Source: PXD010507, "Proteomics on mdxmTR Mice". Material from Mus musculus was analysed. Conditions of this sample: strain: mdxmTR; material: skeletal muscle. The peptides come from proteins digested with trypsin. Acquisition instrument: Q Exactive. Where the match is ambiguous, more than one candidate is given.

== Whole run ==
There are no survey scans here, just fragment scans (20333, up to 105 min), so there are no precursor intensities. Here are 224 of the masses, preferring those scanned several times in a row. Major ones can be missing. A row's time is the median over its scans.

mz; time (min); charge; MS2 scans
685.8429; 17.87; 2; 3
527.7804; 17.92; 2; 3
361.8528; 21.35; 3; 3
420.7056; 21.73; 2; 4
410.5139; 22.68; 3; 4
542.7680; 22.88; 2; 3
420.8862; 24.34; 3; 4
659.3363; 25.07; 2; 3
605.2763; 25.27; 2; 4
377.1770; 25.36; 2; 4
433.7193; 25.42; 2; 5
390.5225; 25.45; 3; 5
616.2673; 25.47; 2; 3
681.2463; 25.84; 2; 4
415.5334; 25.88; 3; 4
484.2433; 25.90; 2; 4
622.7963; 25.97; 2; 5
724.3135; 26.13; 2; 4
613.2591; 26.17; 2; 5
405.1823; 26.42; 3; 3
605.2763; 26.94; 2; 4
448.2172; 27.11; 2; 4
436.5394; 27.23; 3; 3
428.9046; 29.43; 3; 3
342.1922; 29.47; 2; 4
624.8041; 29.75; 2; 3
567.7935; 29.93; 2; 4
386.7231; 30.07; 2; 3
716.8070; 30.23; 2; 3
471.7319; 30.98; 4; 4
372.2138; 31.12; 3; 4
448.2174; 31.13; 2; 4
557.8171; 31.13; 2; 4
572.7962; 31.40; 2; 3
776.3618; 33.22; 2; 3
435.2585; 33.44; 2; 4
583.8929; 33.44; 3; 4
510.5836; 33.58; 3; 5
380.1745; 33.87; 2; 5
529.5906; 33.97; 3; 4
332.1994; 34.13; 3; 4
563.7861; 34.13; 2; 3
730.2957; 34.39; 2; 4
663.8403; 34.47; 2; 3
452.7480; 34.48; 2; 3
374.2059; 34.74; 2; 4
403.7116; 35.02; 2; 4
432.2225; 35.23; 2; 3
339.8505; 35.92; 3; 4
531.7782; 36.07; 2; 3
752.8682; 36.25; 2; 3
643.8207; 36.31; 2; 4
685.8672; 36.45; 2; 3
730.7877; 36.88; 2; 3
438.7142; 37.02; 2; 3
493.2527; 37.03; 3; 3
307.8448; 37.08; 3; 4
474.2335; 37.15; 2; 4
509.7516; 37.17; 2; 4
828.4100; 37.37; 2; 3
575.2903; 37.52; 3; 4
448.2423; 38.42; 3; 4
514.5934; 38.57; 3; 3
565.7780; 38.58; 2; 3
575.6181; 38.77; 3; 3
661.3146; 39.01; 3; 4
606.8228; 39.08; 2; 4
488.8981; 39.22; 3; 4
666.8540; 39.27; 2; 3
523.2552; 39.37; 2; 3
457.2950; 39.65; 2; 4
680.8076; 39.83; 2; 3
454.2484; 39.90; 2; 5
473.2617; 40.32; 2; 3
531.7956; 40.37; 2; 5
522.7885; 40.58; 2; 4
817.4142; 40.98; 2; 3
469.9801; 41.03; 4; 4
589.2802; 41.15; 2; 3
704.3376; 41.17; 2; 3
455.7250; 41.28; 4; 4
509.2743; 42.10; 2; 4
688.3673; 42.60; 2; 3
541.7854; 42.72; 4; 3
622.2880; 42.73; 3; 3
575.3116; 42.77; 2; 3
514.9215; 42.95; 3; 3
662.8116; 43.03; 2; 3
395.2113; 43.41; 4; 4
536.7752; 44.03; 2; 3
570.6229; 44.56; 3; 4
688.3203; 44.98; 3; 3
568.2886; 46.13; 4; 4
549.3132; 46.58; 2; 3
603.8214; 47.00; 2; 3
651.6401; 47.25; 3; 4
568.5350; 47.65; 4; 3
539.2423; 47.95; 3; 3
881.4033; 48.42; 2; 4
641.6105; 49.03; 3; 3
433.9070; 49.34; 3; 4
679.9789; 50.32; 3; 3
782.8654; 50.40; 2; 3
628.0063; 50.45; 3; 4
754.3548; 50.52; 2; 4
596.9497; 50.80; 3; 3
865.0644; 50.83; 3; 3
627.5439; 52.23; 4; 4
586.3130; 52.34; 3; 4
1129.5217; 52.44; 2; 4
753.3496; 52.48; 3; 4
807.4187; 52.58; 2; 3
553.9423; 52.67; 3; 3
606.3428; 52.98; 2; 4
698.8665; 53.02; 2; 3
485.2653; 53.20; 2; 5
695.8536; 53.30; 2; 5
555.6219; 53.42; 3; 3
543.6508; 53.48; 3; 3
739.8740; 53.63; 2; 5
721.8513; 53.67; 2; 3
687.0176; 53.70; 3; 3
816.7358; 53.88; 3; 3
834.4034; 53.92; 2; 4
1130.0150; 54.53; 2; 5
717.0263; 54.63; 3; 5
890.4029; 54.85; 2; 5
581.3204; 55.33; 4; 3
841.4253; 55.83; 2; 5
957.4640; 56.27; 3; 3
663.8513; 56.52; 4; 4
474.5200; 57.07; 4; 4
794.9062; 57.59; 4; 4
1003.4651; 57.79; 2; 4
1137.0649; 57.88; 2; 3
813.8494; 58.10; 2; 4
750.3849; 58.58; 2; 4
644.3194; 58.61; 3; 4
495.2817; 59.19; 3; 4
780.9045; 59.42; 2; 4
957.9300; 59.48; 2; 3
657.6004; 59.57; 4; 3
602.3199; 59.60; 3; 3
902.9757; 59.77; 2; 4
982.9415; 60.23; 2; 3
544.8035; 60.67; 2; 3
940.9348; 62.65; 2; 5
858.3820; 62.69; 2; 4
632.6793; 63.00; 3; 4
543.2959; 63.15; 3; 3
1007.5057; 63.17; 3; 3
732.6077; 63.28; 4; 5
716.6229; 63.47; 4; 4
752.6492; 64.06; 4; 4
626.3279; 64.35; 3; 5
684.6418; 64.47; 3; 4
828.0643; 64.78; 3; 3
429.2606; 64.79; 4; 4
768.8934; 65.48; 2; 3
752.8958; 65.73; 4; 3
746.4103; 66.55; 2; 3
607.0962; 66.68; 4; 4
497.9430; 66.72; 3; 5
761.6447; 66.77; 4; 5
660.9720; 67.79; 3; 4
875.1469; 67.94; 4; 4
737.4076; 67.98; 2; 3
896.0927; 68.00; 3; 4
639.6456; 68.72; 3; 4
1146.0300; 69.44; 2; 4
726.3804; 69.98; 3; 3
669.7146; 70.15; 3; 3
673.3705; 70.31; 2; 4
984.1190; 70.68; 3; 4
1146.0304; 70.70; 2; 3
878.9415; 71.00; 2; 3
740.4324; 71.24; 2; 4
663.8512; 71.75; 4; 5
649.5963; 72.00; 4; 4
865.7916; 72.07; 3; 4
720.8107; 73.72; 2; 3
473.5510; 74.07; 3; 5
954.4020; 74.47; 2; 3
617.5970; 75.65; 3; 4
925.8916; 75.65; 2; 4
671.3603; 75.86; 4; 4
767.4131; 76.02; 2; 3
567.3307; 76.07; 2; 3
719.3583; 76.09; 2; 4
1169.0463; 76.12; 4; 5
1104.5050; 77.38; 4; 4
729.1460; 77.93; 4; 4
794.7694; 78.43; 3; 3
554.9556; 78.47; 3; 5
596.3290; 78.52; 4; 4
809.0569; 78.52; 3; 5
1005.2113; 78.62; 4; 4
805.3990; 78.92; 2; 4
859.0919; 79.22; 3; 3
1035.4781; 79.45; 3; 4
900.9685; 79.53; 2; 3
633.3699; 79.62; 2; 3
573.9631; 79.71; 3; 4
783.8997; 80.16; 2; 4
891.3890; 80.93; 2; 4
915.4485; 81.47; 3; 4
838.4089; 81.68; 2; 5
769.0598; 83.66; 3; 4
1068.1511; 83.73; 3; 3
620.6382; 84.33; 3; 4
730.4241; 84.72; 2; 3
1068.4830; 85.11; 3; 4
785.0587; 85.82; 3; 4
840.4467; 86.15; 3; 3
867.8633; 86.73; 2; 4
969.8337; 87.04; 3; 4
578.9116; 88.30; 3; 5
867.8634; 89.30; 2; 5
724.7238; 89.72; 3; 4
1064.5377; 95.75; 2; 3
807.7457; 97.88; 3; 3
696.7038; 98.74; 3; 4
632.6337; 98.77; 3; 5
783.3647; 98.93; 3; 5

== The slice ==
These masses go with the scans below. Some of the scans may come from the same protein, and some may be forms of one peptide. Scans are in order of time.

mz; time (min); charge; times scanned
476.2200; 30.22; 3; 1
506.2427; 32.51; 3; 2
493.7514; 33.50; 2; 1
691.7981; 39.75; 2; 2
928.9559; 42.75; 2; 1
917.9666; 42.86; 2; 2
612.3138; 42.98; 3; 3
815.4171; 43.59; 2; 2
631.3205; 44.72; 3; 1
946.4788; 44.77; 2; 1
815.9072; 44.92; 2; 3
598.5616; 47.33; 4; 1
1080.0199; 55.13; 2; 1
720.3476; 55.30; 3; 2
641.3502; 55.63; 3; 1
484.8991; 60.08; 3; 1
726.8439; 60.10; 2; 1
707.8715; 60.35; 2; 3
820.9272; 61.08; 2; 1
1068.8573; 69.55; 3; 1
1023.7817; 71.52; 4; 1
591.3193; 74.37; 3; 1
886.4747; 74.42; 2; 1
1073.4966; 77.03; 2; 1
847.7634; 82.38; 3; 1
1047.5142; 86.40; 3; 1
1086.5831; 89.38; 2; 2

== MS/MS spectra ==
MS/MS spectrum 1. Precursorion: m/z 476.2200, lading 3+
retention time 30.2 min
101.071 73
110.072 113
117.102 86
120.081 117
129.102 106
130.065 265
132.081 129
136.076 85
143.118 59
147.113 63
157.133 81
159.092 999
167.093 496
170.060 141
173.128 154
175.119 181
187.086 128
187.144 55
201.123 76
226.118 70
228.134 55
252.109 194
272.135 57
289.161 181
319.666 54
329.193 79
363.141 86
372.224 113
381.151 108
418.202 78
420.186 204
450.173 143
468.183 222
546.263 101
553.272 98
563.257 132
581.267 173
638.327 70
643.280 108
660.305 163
Marked peaks: imm Q 101.07, imm H 110.07, imm W 159.09, a1 167.09, int. SL-CO 173.13, y1 175.12, int. SL 201.12, b2 252.11, y2-NH3 272.14, y2 289.16, b3-H2O 363.14, b3 381.15, y3 418.20, b4-H2O 450.17, b4 468.18, y4 546.26, a5 553.27, b5-H2O 563.26, b5 581.27, y5-NH3 643.28, y5 660.31
Candidate: (+57.02)-HGESLWNQENR [uncertain, 60%]; or H(+57.02)GESLWNQENR [outside chance, 15%]
The peaks do not settle the modification site.
Source protein: Phosphoglycerate mutase 2 (Pgam2, O70250), if the peptide is right

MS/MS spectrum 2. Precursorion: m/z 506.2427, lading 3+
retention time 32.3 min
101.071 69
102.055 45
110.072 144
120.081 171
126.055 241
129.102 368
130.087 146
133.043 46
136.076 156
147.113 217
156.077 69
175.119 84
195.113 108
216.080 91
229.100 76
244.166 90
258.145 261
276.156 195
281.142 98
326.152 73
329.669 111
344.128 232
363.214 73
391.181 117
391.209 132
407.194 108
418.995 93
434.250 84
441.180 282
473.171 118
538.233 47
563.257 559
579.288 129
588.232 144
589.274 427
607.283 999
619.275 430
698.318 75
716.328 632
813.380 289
Marked peaks: imm E 102.06, imm F 120.08, y1-H2O 129.10, y1-NH3 130.09, y1 147.11, int. PP 195.11, int. PM 229.10, y2-H2O 258.15, y2 276.16, int. PPM 326.15, int. PMD 344.13, a3 363.21, y3 391.18, b3 391.21, y7++ 407.19, int. PPMD 441.18, int. PMDE 473.17, int. PPPMD 538.23, a5 579.29, b5-H2O 589.27, b5 607.28, y5 619.28, y6-H2O 698.32, y6 716.33, y7 813.38
Candidate: RSFDTPPPPMDEK [secure, 99%]
Source protein: Phosphoglycerate mutase 2 (Pgam2, O70250)

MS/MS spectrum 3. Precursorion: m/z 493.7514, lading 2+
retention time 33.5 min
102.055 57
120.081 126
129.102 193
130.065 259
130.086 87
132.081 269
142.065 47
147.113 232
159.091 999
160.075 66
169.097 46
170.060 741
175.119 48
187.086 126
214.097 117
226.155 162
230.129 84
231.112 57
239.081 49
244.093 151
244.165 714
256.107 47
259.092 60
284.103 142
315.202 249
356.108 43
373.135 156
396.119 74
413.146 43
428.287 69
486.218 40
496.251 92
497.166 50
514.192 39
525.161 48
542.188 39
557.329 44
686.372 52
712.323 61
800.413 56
Marked peaks: imm E 102.06, y1-H2O 129.10, y1-NH3 130.09, y1 147.11, imm W 159.09, int. AP 169.10, y2-H2O 226.16, int. NE 244.09, y2 244.17, int. EE 259.09, b2-NH3 284.10, y3 315.20, int. NEE 373.14, b3-NH3 413.15, y4 428.29, int. NEEI 486.22, b4-NH3 542.19, y5 557.33, y6 686.37, y7 800.41
Candidate: WNEEIAPK [secure, 99%]
Source protein: Phosphoglycerate mutase 2 (Pgam2, O70250)

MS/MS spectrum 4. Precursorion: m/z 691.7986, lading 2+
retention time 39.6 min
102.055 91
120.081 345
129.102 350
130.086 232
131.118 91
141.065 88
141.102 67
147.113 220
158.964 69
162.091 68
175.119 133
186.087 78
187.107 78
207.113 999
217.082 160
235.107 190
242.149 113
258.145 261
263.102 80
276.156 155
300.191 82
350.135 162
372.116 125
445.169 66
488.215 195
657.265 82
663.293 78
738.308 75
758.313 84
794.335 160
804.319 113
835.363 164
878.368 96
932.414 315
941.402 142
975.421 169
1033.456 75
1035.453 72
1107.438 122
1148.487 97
Marked peaks: imm E 102.06, imm F 120.08, y1-H2O 129.10, y1-NH3 130.09, y1 147.11, a2 207.11, int. DT 217.08, b2 235.11, y2-H2O 258.15, int. FD 263.10, y2 276.16, b3 350.14, int. PPPPMD(+21.98) 657.27, y6 738.31, y7 835.36, y8 932.41, y9 1033.46, b10 1107.44, y10 1148.49
Candidate: SFDTPPPPMDEK with a sodium ion in place of a proton (+21.982 Da) (unlocalised) [probable, 90%]
Source protein: Phosphoglycerate mutase 2 (Pgam2, O70250)

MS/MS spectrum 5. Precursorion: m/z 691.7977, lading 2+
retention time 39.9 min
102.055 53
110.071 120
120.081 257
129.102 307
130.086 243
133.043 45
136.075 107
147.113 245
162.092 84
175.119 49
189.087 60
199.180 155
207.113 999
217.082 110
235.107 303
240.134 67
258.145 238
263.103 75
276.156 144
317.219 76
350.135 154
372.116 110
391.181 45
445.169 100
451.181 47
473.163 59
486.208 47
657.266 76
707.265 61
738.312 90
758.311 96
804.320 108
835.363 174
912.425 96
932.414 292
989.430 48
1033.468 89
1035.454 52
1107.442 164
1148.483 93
The same precursor as scan 4 and at about the same time. The peaks in common include scan 4's b10, y1, y2, y6, y7, y8, y9 and y10.
Marked peaks: imm E 102.06, imm F 120.08, y1-H2O 129.10, y1-NH3 130.09, y1 147.11, int. DT-CO 189.09, a2 207.11, int. DT 217.08, b2 235.11, y2-H2O 258.15, int. FD 263.10, y2 276.16, b3 350.14, b4 451.18, int. PPPPMD(+21.98) 657.27, y6 738.31, y7 835.36, y8 932.41, y9 1033.47, b10 1107.44, y10 1148.48
Candidate: SFDTPPPPMDEK with a sodium ion in place of a proton (+21.982 Da) (unlocalised) [probable, 90%]
Source protein: Phosphoglycerate mutase 2 (Pgam2, O70250)

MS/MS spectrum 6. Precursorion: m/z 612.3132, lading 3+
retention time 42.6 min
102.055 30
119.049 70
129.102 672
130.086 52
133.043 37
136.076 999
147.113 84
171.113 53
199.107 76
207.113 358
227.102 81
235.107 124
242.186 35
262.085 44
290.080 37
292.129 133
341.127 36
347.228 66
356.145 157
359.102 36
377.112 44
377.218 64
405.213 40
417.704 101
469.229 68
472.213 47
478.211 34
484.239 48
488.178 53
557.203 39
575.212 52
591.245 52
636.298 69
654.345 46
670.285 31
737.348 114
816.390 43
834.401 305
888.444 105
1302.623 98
Marked peaks: imm E 102.06, y1-H2O 129.10, y1-NH3 130.09, imm C(cam) 133.04, imm Y 136.08, y1 147.11, int. GL 171.11, int. PT 199.11, a2 207.11, int. PE 227.10, b2 235.11, y2-H2O 242.19, int. TC(+57.02) 262.09, int. C(+57.02)E 290.08, b3 292.13, y3 347.23, int. PEE 356.15, int. C(+57.02)ES-H2O 359.10, int. C(+57.02)ES 377.11, a4 377.22, b4 405.21, y7++ 417.70, int. PEEL 469.23, int. KPEE 484.24, int. PTC(+57.02)E 488.18, int. PTC(+57.02)ES 575.21, y5 636.30, y6 737.35, y7-H2O 816.39, y7 834.40, b8 888.44, y11 1302.62
Candidate: YAGLKPEELPTC(+57.02)ESLK [secure, 99%]
Source protein: Phosphoglycerate mutase 2 (Pgam2, O70250)

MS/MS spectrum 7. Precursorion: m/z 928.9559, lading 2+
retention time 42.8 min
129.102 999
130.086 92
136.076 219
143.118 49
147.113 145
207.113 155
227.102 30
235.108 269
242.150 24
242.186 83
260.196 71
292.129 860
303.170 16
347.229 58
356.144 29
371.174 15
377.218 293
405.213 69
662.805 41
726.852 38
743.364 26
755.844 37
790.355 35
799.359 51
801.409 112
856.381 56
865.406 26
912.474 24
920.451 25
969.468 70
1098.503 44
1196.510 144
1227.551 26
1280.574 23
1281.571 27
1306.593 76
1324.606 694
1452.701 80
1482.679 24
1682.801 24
Compared with scan 6, the neutral mass is about 21.98 Da heavier. Shared peaks include that scan's b2, b3, b4, y1 and y3. Moved by the same mass: scan 6's y7 to 856.38, y11 to 1324.61.
Marked peaks: y1-H2O 129.10, y1-NH3 130.09, imm Y 136.08, y1 147.11, a2 207.11, int. PE 227.10, b2 235.11, int. AGL 242.15, y2-H2O 242.19, y2 260.20, b3 292.13, y3 347.23, int. PEE 356.14, a4 377.22, b4 405.21, y11++ 662.81, y12++ 726.85, b13++ 755.84, b14-H2O++ 790.36, b14++ 799.36, y7 856.38, precursor-NH3++ 920.45, y8 969.47, y9 1098.50, y10 1227.55, y11-H2O 1306.59, y11 1324.61, y12 1452.70
Candidate: YAGLKPEELPTC(+57.02)ESLK + a sodium ion in place of a proton (+21.982 Da) (site open) [probable, 90%]
Source protein: Phosphoglycerate mutase 2 (Pgam2, O70250)

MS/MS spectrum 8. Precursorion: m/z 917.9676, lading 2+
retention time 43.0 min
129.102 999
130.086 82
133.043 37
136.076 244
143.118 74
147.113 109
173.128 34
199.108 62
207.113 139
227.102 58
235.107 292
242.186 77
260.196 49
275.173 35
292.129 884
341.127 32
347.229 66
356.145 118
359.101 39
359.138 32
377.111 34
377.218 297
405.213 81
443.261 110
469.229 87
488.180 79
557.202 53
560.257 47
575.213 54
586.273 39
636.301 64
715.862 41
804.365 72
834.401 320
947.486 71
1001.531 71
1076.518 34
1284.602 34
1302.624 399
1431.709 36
The same neutral mass as scan 6, in a different charge state and at about the same time. Shared peaks include scan 6's b2, b3, b4, y1, y3, y5, y7 and y11.
Marked peaks: y1-H2O 129.10, y1-NH3 130.09, imm C(cam) 133.04, imm Y 136.08, y1 147.11, int. PT 199.11, a2 207.11, int. PE 227.10, b2 235.11, y2-H2O 242.19, y2 260.20, b3 292.13, int. PTC(+57.02)-H2O 341.13, y3 347.23, int. PEE 356.15, int. C(+57.02)ES-H2O 359.10, int. PTC(+57.02) 359.14, int. C(+57.02)ES 377.11, a4 377.22, b4 405.21, int. PEEL 469.23, int. PTC(+57.02)E 488.18, int. PTC(+57.02)ES 575.21, y5 636.30, y12++ 715.86, y7 834.40, y8 947.49, b9 1001.53, y9 1076.52, y11-H2O 1284.60, y11 1302.62
Candidate: YAGLKPEELPTC(+57.02)ESLK [secure, 99%]
Source protein: Phosphoglycerate mutase 2 (Pgam2, O70250)

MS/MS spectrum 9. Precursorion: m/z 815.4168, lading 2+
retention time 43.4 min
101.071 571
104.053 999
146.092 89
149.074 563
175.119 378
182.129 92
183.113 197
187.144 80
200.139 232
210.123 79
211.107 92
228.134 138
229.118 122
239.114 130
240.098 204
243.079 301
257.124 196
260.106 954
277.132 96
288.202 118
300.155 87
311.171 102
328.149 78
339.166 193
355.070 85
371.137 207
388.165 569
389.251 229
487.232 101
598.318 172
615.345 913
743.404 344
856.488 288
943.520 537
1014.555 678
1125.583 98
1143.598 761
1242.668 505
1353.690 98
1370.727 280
Marked peaks: imm Q 101.07, imm M 104.05, y1 175.12, int. QV-CO 200.14, int. VE-H2O 211.11, int. QV 228.13, int. VE 229.12, b2-NH3 243.08, int. QQ 257.12, b2 260.11, y2 288.20, int. VEA 300.16, int. PET 328.15, b3-NH3 371.14, b3 388.17, y3 389.25, b4 487.23, y5-NH3 598.32, y5 615.35, y6 743.40, y7 856.49, y8 943.52, y9 1014.56, y10-H2O 1125.58, y10 1143.60, y11 1242.67, y12-NH3 1353.69, y12 1370.73
Candidate: MQQVEASLQPETLR [secure, 99%]
Source protein: Serine (or cysteine) peptidase inhibitor, clade A, member 3K (Serpina3k, A0A0R4J0I1) (or a close relative)

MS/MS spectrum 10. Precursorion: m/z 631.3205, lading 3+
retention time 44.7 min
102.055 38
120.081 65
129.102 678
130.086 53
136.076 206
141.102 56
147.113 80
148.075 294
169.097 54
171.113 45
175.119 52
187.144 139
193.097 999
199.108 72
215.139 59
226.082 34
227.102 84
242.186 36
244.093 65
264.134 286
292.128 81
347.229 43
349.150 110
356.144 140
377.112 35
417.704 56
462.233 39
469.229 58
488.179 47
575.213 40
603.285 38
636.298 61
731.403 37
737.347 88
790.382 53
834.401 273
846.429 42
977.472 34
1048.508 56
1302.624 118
Relative to scan 8, this peptide measures about 57.02 Da heavier. The peaks in common include that scan's y1, y3, y5, y7 and y11. Moved by the same mass: scan 8's b2 to 292.13, b3 to 349.15, b4 to 462.23.
Marked peaks: imm E 102.06, y1-H2O 129.10, y1-NH3 130.09, imm Y 136.08, y1 147.11, int. GL 171.11, a1 193.10, int. PT 199.11, int. PE 227.10, y2-H2O 242.19, a2 264.13, b2 292.13, y3 347.23, b3 349.15, int. PEE 356.14, int. C(+57.02)ES 377.11, y7++ 417.70, b4 462.23, int. PEEL 469.23, int. PTC(+57.02)E 488.18, int. PTC(+57.02)ES 575.21, y10++ 603.29, y5 636.30, y6 737.35, y7 834.40, y11 1302.62
Candidate: (+57.02)-YAGLKPEELPTC(+57.02)ESLK [favoured, 75%]
Source protein: Phosphoglycerate mutase 2 (Pgam2, O70250), if the peptide is right

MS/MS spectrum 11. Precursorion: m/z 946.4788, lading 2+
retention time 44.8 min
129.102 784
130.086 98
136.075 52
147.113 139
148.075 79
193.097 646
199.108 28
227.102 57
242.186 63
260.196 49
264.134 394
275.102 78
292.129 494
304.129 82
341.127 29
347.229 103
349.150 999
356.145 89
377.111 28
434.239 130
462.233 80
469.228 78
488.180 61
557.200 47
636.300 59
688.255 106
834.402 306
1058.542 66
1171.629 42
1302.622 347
Against scan 8, this peptide measures about 57.02 Da heavier. Shared peaks include scan 8's y1, y2, y3, y5, y7 and y11. Moved by the same mass: that scan's b2 to 292.13, b3 to 349.15, b4 to 462.23, b9 to 1058.54.
Marked peaks: y1-H2O 129.10, y1-NH3 130.09, imm Y 136.08, y1 147.11, a1 193.10, int. PT 199.11, int. PE 227.10, y2-H2O 242.19, y2 260.20, a2 264.13, b2 292.13, y3 347.23, b3 349.15, int. PEE 356.15, int. C(+57.02)ES 377.11, a4 434.24, b4 462.23, int. PEEL 469.23, int. PTC(+57.02)E 488.18, y5 636.30, y7 834.40, b9 1058.54, y11 1302.62
Candidate: (+57.02)-YAGLKPEELPTC(+57.02)ESLK [favoured, 75%]
Source protein: Phosphoglycerate mutase 2 (Pgam2, O70250), if the peptide is right

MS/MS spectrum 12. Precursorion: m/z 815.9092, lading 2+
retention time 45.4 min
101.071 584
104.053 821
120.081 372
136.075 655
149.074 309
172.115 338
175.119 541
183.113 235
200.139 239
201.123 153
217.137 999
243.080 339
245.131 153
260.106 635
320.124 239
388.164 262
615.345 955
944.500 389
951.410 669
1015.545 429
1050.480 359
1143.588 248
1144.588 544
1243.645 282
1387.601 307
Relative to scan 9, the neutral mass is about 0.98 Da heavier. The peaks in common include scan 9's b2, b3, y1 and y5. Moved by the same mass: scan 9's y8 to 944.50, y9 to 1015.55, y10 to 1144.59, y11 to 1243.65.
Marked peaks: imm Q 101.07, imm M 104.05, y1 175.12, int. SL-H2O 183.11, int. SL 201.12, b2-NH3 243.08, b2 260.11, b3 388.16, y5 615.35, y8 944.50, y9 1015.55, y10 1144.59, y11 1243.65
Candidate: MQQVEASLQ(+0.98)PETLR [probable, 95%]
Source protein: Serine (or cysteine) peptidase inhibitor, clade A, member 3K (Serpina3k, A0A0R4J0I1) (or a close relative)

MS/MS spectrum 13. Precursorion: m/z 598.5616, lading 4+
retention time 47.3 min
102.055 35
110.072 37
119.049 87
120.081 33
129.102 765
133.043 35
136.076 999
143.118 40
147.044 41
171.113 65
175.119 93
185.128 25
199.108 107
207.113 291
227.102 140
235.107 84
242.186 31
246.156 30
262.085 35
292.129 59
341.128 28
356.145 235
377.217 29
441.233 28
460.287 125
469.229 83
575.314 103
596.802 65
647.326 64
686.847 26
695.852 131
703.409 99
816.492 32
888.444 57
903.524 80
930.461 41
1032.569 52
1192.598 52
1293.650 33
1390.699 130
Relative to scan 8, the neutral mass is about 556.30 Da heavier. Shared peaks include that scan's b2 and b3. Shifted by that mass: that scan's y1 to 703.41 (y6 here), y2 to 816.49 (y7 here), y3 to 903.52 (y8 here), y5 to 1192.60 (y10 here), y7 to 1390.70 (y12 here).
Marked peaks: imm E 102.06, imm C(cam) 133.04, imm Y 136.08, int. GL-CO 143.12, int. GL 171.11, y1 175.12, int. IA 185.13, int. PT 199.11, a2 207.11, int. PE 227.10, b2 235.11, int. LK 242.19, y2 246.16, int. TC(+57.02) 262.09, b3 292.13, int. PEE 356.15, int. ELPT 441.23, y4 460.29, int. PEEL 469.23, y5 575.31, y10++ 596.80, y11++ 647.33, y12-H2O++ 686.85, y12++ 695.85, y6 703.41, y7 816.49, b8 888.44, y8 903.52, y9 1032.57, y10 1192.60, y11 1293.65, y12 1390.70
Candidate: YAGLKPEELPTC(+57.02)ESLKDTIAR [secure, 99%]
Source protein: Phosphoglycerate mutase 2 (Pgam2, O70250)

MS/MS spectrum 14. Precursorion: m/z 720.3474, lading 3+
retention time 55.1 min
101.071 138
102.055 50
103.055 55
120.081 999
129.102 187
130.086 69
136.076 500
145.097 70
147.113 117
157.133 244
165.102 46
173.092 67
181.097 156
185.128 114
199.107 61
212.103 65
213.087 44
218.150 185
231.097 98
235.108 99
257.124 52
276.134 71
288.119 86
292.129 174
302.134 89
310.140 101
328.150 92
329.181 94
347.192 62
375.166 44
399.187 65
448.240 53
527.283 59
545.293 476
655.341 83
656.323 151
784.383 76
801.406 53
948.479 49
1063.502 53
Marked peaks: imm Q 101.07, imm E 102.06, imm F 120.08, y1-H2O 129.10, y1-NH3 130.09, imm Y 136.08, int. TA-CO 145.10, y1 147.11, a2 157.13, int. TA 173.09, int. PT-H2O 181.10, b2 185.13, int. PT 199.11, int. TE-H2O 213.09, y2 218.15, int. TE 231.10, int. QQ 257.12, int. FQ 276.13, int. TAD 288.12, int. YQ 292.13, int. TEA 302.13, int. PTE-H2O 310.14, int. PTE 328.15, y3-H2O 329.18, y3 347.19, int. PTEA 399.19, y4 448.24, y5-H2O 527.28, y5 545.29, y6-H2O 655.34, y6-NH3 656.32, y7-NH3 784.38, y7 801.41, y8 948.48, y9 1063.50
Candidate: ALYQTEAFTADFQQPTEAK [secure, 99%]
Source protein: Serine (or cysteine) peptidase inhibitor, clade A, member 3K (Serpina3k, A0A0R4J0I1)

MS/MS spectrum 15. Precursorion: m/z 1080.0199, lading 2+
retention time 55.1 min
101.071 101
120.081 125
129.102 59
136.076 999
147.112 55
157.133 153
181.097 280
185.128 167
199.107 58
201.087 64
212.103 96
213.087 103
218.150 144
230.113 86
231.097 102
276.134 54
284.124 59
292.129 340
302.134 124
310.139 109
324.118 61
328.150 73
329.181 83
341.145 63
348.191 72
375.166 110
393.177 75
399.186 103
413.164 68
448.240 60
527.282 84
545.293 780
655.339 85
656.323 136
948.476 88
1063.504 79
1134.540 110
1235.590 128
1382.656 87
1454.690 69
The same neutral mass as scan 14, at another charge and at about the same time. The peaks in common include that scan's b2, y1, y2, y4, y5, y8 and y9.
Marked peaks: imm Q 101.07, imm F 120.08, y1-H2O 129.10, imm Y 136.08, y1 147.11, a2 157.13, int. PT-H2O 181.10, b2 185.13, int. PT 199.11, int. EA 201.09, int. QT-H2O 212.10, int. TE-H2O 213.09, y2 218.15, int. QT 230.11, int. TE 231.10, int. FQ 276.13, int. TEA-H2O 284.12, int. YQ 292.13, int. TEA 302.13, int. PTE-H2O 310.14, int. PTE 328.15, y3-H2O 329.18, b3 348.19, int. YQT-H2O 375.17, int. YQT 393.18, int. PTEA 399.19, y4 448.24, y5-H2O 527.28, y5 545.29, y6-H2O 655.34, y6-NH3 656.32, y8 948.48, y9 1063.50, y10 1134.54, y11 1235.59, y12 1382.66
Candidate: ALYQTEAFTADFQQPTEAK [secure, 99%]
Source protein: Serine (or cysteine) peptidase inhibitor, clade A, member 3K (Serpina3k, A0A0R4J0I1)

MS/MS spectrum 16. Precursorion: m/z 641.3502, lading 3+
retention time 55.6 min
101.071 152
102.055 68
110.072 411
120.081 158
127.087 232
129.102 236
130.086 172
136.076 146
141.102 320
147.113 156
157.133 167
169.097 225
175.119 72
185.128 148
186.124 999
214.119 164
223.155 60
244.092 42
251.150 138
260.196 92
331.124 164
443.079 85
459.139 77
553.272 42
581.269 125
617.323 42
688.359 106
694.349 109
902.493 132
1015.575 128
Marked peaks: imm Q 101.07, imm E 102.06, imm H 110.07, y1-H2O 129.10, y1-NH3 130.09, y1 147.11, int. LA-CO 157.13, int. LA 185.13, a2 186.12, b2 214.12, int. IH-CO 223.16, int. DQ 244.09, int. IH 251.15, y2 260.20, int. SDQ 331.12, y5 617.32, y6 688.36, y8 902.49, y9 1015.58
Candidate: NVSDQIHLITLANNELK [probable, 90%]
Source protein: Leucine-rich repeat-containing protein 20 (Lrrc20, Q8CI70)

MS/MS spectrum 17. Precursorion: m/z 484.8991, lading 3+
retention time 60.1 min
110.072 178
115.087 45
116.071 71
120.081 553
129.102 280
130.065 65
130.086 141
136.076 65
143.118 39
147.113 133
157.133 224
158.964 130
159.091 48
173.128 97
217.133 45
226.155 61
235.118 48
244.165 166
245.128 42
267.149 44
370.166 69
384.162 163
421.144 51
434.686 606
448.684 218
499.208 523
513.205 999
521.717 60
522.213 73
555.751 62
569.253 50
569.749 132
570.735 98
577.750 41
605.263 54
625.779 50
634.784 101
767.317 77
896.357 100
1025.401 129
Marked peaks: imm F 120.08, y1-H2O 129.10, y1-NH3 130.09, y1 147.11, a2 157.13, imm W 159.09, y2-H2O 226.16, y2 244.17, y9-NH3++ 577.75, y10-H2O++ 625.78, y10++ 634.78, b7 896.36, b8 1025.40
Candidate: ALPFWNEEIAPK with a calcium ion in place of two protons (+37.947 Da); the site is not settled [uncertain, 40%]
Source protein: Phosphoglycerate mutase 2 (Pgam2, O70250), if the peptide is right

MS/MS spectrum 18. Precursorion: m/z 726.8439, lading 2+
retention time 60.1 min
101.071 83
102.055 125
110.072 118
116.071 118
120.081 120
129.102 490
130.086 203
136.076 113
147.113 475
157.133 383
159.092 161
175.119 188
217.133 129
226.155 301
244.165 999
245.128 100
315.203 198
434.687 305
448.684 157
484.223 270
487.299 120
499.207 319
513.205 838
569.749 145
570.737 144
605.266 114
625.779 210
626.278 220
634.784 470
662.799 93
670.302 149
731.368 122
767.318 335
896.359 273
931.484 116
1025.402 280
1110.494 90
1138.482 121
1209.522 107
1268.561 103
Relative to scan 3, this peptide measures about 466.18 Da heavier. The peaks in common include that scan's y1, y2 and y3.
Marked peaks: imm E 102.06, imm F 120.08, y1-H2O 129.10, y1-NH3 130.09, y1 147.11, a2 157.13, imm W 159.09, int. PF-CO 217.13, y2-H2O 226.16, y2 244.17, int. PF 245.13, y3 315.20, y10-H2O++ 625.78, y10-H2O++ isotope 626.28, y10++ 634.78, b7 896.36, b8 1025.40, a9 1110.49, b9 1138.48, b10 1209.52, y10 1268.56
Candidate: ALPFWNEEIAPK with a calcium ion in place of two protons (+37.947 Da) (unlocalised) [probable, 90%]
Source protein: Phosphoglycerate mutase 2 (Pgam2, O70250)

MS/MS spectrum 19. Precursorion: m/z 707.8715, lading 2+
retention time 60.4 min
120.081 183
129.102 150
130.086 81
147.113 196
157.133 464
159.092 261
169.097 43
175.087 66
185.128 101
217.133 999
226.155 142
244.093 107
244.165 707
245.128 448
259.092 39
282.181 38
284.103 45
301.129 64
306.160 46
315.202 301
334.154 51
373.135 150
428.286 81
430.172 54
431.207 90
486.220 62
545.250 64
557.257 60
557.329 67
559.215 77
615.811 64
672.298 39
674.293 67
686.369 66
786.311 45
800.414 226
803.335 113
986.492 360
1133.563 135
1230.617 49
Compared with scan 18, the neutral mass is about 37.94 Da lighter. The peaks in common include that scan's y1, y2 and y3. Shifted by that mass, divided by the ion's charge: scan 18's y10 to 1230.62, y10++ to 615.81.
Marked peaks: imm F 120.08, y1-H2O 129.10, y1-NH3 130.09, y1 147.11, a2 157.13, imm W 159.09, int. AP 169.10, b2 185.13, int. PF-CO 217.13, y2-H2O 226.16, int. NE 244.09, y2 244.17, int. PF 245.13, int. EE 259.09, b3 282.18, int. WN 301.13, int. FW-CO 306.16, y3 315.20, int. FW 334.15, int. NEE 373.14, y4 428.29, int. WNE 430.17, int. PFW 431.21, int. NEEI 486.22, int. PFWN 545.25, y5 557.33, int. WNEE 559.22, y10++ 615.81, int. PFWNE 674.29, y6 686.37, y7 800.41, int. PFWNEE 803.34, y8 986.49, y9 1133.56, y10 1230.62
Candidate: ALPFWNEEIAPK [secure, 99%]
Source protein: Phosphoglycerate mutase 2 (Pgam2, O70250)

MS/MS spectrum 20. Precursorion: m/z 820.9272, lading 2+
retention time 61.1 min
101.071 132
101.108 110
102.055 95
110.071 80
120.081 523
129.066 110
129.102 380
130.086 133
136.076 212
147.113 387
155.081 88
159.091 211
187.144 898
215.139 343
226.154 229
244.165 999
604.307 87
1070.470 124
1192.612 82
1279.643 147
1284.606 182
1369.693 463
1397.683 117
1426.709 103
Marked peaks: imm Q 101.07, imm K 101.11, imm E 102.06, imm F 120.08, y1-H2O 129.10, y1-NH3 130.09, y1 147.11, a2 187.14, b2 215.14, y2-H2O 226.15, y2 244.17, y10 1192.61, y11 1279.64, b11 1284.61, a12 1369.69, b12 1397.68, y12 1426.71
Candidate: TLFSSQIEELNLPK + a sodium ion in place of a proton (+21.982 Da) (site open) [uncertain, 40%]
Source protein: Serine (or cysteine) peptidase inhibitor, clade A, member 3K (Serpina3k, A0A0R4J0I1), if the peptide is right

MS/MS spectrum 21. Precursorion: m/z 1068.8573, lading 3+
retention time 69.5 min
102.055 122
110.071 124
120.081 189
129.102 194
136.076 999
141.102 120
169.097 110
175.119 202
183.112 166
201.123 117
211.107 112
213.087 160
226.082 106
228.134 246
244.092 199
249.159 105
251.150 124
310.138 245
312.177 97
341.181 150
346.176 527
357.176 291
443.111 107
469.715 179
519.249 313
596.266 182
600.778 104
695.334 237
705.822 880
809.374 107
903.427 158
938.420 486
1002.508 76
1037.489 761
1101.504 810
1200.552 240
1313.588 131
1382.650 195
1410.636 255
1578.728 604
Marked peaks: imm E 102.06, imm H 110.07, imm Y 136.08, int. PA-CO 141.10, int. PA 169.10, y1 175.12, int. IS-H2O 183.11, int. IS 201.12, int. PD 213.09, int. NE-H2O 226.08, int. NE 244.09, b2 251.15, int. PPD 310.14, b8++ 469.72, b9++ 519.25, b5 596.27, b10++ 600.78, b6 695.33, y12++ 705.82, b7 809.37, b8 938.42, b9 1037.49, y9 1101.50, b10 1200.55, y11 1313.59, b12-H2O 1382.65, y12 1410.64, y14 1578.73
Candidate: HLDTEVNEVYISLLPAPPDPEEEEEIAR [probable, 90%]
Source protein: Heat shock protein beta-2 (Hspb2, Q99PR8)

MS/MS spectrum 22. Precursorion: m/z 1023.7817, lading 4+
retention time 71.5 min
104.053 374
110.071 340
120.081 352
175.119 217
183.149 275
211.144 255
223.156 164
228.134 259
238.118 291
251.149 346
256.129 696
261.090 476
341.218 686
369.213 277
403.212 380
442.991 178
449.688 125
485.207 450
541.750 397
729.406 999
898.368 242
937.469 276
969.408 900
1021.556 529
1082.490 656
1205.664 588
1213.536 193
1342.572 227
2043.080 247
Marked peaks: imm M 104.05, imm H 110.07, y1 175.12, int. LP-CO 183.15, int. LP 211.14, a2 223.16, int. LN 228.13, int. PTG-H2O 238.12, b2 251.15, int. PTG 256.13, int. ME 261.09, int. LNL 341.22, int. LPTG 369.21, y3 403.21, b8++ 449.69, b9++ 485.21, b10++ 541.75, y6 729.41, b8 898.37, b9 969.41, y17++ 1021.56, b10 1082.49, y21++ 1205.66, b11 1213.54, b12 1342.57
Candidate: HLEGMSDQAIMELNLPTGIPIVYELDQNLKPTKPMR [probable, 90%]
Source protein: Phosphoglycerate mutase 2 (Pgam2, O70250)

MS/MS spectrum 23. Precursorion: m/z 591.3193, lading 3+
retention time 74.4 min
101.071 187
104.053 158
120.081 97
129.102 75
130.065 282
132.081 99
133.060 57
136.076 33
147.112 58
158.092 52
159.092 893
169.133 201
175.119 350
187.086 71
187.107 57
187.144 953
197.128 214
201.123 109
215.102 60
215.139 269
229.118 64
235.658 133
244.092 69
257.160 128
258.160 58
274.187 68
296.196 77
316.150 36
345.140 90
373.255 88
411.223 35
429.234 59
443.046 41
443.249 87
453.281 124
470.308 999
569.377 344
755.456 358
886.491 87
Marked peaks: imm Q 101.07, imm M 104.05, y1-NH3 158.09, imm W 159.09, y1 175.12, int. DV-CO 187.11, a2 187.14, b2-H2O 197.13, int. VT 201.12, int. DV 215.10, b2 215.14, int. LD 229.12, y4++ 235.66, int. DQ 244.09, y2-NH3 257.16, y2 274.19, int. VPV 296.20, int. DVT 316.15, int. TDQ 345.14, y3 373.26, int. LDVT 429.23, b4 443.25, y4-NH3 453.28, y4 470.31, y5 569.38, y6 755.46, y7 886.49
Candidate: TILDVTDQMWVPVVR [secure, 99%]
Source protein: Phosphoglycerate mutase 2 (Pgam2, O70250)

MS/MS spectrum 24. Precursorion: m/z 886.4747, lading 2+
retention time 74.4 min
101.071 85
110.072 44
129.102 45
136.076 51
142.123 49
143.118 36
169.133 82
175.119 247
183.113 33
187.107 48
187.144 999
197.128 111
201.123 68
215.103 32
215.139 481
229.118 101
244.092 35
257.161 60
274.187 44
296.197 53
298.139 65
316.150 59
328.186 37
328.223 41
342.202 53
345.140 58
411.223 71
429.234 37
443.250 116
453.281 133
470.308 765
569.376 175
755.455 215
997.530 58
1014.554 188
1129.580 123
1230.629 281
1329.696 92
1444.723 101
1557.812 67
The same neutral mass as scan 23, at another charge and at about the same time. Shared peaks include that scan's b2, b4, y1, y2, y4, y5 and y6.
Marked peaks: imm Q 101.07, y1 175.12, int. VT-H2O 183.11, int. DV-CO 187.11, a2 187.14, b2-H2O 197.13, int. VT 201.12, int. DV 215.10, b2 215.14, int. LD 229.12, int. DQ 244.09, y2-NH3 257.16, y2 274.19, int. VPV 296.20, int. DVT-H2O 298.14, int. DVT 316.15, int. LDV 328.19, b3 328.22, int. ILD 342.20, int. TDQ 345.14, int. LDVT 429.23, b4 443.25, y4-NH3 453.28, y4 470.31, y5 569.38, y6 755.46, y8-NH3 997.53, y8 1014.55, y9 1129.58, y10 1230.63, y11 1329.70, y12 1444.72, y13 1557.81
Candidate: TILDVTDQMWVPVVR [secure, 99%]
Source protein: Phosphoglycerate mutase 2 (Pgam2, O70250)

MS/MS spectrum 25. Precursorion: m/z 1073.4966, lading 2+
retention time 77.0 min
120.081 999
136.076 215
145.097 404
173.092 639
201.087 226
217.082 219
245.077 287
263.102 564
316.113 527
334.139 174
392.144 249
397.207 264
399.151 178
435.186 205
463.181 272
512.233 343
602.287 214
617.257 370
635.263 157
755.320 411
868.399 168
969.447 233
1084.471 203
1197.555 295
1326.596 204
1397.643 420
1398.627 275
Marked peaks: no assignments
Candidate: no reliable match

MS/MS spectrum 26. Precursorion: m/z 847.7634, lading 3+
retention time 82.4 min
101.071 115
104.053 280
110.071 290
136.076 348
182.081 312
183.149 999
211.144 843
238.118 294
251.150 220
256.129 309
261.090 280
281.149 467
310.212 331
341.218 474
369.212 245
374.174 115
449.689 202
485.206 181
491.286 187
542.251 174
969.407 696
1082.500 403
Against scan 22, this peptide measures about 1550.83 Da lighter. Recurring here: scan 22's b2, b8++, b9, b9++ and b10.
Marked peaks: imm Q 101.07, imm M 104.05, imm H 110.07, imm Y 136.08, y1 182.08, int. LP-CO 183.15, int. LP 211.14, int. PTG-H2O 238.12, b2 251.15, int. PTG 256.13, int. ME 261.09, y2 281.15, int. PIV 310.21, int. LNL 341.22, int. LPTG 369.21, int. IME 374.17, b8++ 449.69, b9++ 485.21, y4 491.29, b9 969.41, b10 1082.50
Candidate: HLEGMSDQAIMELNLPTGIPIVY [probable, 90%]
Source protein: Phosphoglycerate mutase 2 (Pgam2, O70250)

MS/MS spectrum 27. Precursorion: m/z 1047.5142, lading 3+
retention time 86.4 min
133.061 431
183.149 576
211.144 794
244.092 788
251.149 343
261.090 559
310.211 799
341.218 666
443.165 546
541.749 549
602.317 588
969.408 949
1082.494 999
Relative to scan 26, the neutral mass is about 599.25 Da heavier. Shared peaks include that scan's b2, b9 and b10.
Marked peaks: y1 133.06, int. LP-CO 183.15, int. LP 211.14, y2-NH3 244.09, b2 251.15, int. ME 261.09, int. PIV 310.21, int. LNL 341.22, b10++ 541.75, int. PIVYE 602.32, b9 969.41, b10 1082.49
Candidate: HLEGMSDQAIMELNLPTGIPIVYELDQN [uncertain, 60%]
Source protein: Phosphoglycerate mutase 2 (Pgam2, O70250), if the peptide is right

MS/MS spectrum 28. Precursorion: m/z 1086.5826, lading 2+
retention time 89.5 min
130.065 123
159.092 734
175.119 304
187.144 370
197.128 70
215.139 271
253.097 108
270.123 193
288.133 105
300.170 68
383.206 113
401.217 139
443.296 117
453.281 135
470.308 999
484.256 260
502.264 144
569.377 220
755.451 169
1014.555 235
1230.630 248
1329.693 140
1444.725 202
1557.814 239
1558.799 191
Relative to scan 23, the neutral mass is about 400.21 Da heavier. The peaks in common include that scan's b2, y1, y4, y5 and y6.
Marked peaks: imm W 159.09, y1 175.12, a2 187.14, b2-H2O 197.13, b2 215.14, int. WT-H2O 270.12, int. WT 288.13, int. LW 300.17, b3-H2O 383.21, b3 401.22, y4-NH3 453.28, y4 470.31, b4-H2O 484.26, b4 502.26, y5 569.38, y6 755.45, y8 1014.56, y10 1230.63, y11 1329.69, y12 1444.73, y13 1557.81
Candidate: TLWTILDVTDQMWVPVVR [secure, 99%]
Source protein: Phosphoglycerate mutase 2 (Pgam2, O70250)

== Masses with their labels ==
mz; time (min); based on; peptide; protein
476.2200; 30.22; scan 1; (+57.02)-HGESLWNQENR (uncertain); Pgam2, if the peptide is right
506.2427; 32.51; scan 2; RSFDTPPPPMDEK; Pgam2
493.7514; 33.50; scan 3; WNEEIAPK; Pgam2
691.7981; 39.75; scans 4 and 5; SFDTPPPPMDEK with a sodium ion in place of a proton (+21.982 Da) (unlocalised); Pgam2
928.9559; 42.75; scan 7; YAGLKPEELPTC(+57.02)ESLK with a sodium ion in place of a proton (+21.982 Da); the site is not settled; Pgam2
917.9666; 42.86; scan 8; YAGLKPEELPTC(+57.02)ESLK; Pgam2
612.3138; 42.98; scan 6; YAGLKPEELPTC(+57.02)ESLK; Pgam2
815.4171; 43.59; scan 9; MQQVEASLQPETLR; Serpina3k (or a close relative)
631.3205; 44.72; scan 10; (+57.02)-YAGLKPEELPTC(+57.02)ESLK (uncertain); Pgam2, if the peptide is right
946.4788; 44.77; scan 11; (+57.02)-YAGLKPEELPTC(+57.02)ESLK (uncertain); Pgam2, if the peptide is right
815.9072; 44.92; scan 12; MQQVEASLQ(+0.98)PETLR; Serpina3k (or a close relative)
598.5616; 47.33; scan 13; YAGLKPEELPTC(+57.02)ESLKDTIAR; Pgam2
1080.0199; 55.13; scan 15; ALYQTEAFTADFQQPTEAK; Serpina3k
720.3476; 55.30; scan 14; ALYQTEAFTADFQQPTEAK; Serpina3k
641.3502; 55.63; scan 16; NVSDQIHLITLANNELK; Lrrc20
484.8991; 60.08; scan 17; ALPFWNEEIAPK with a calcium ion in place of two protons (+37.947 Da); the site is not settled (only a guess); Pgam2, if the peptide is right
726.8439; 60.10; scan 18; ALPFWNEEIAPK with a calcium ion in place of two protons (+37.947 Da); the site is not settled; Pgam2
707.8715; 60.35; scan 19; ALPFWNEEIAPK; Pgam2
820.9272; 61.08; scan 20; TLFSSQIEELNLPK + a sodium ion in place of a proton (+21.982 Da) (site open) (only a guess); Serpina3k, if the peptide is right
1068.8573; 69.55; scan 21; HLDTEVNEVYISLLPAPPDPEEEEEIAR; Hspb2
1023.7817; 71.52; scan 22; HLEGMSDQAIMELNLPTGIPIVYELDQNLKPTKPMR; Pgam2
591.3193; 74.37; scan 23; TILDVTDQMWVPVVR; Pgam2
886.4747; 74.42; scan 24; TILDVTDQMWVPVVR; Pgam2
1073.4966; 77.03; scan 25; unlabelled; -
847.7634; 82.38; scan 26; HLEGMSDQAIMELNLPTGIPIVY; Pgam2
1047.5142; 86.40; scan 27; HLEGMSDQAIMELNLPTGIPIVYELDQN (uncertain); Pgam2, if the peptide is right
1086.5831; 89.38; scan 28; TLWTILDVTDQMWVPVVR; Pgam2

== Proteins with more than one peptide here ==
- Scans 2, 3, 4, 5, 6, 7, 8, 13, 18, 19, 22, 23, 24, 26 and 28: 10 peptides of Phosphoglycerate mutase 2 (Pgam2, O70250). These scans cover residues 66-83, 117-129, 142-174 and 196-231 of its 253 residues. Scans 1, 10, 11, 17 and 27 may belong here too.
- Scans 9, 12, 14 and 15: 2 peptides of Serine (or cysteine) peptidase inhibitor, clade A, member 3K (Serpina3k, A0A0R4J0I1). These scans cover residues 158-176 and 283-296 of its 418 residues. 1 of the peptides could also come from a close relative. Scan 20 may belong here too.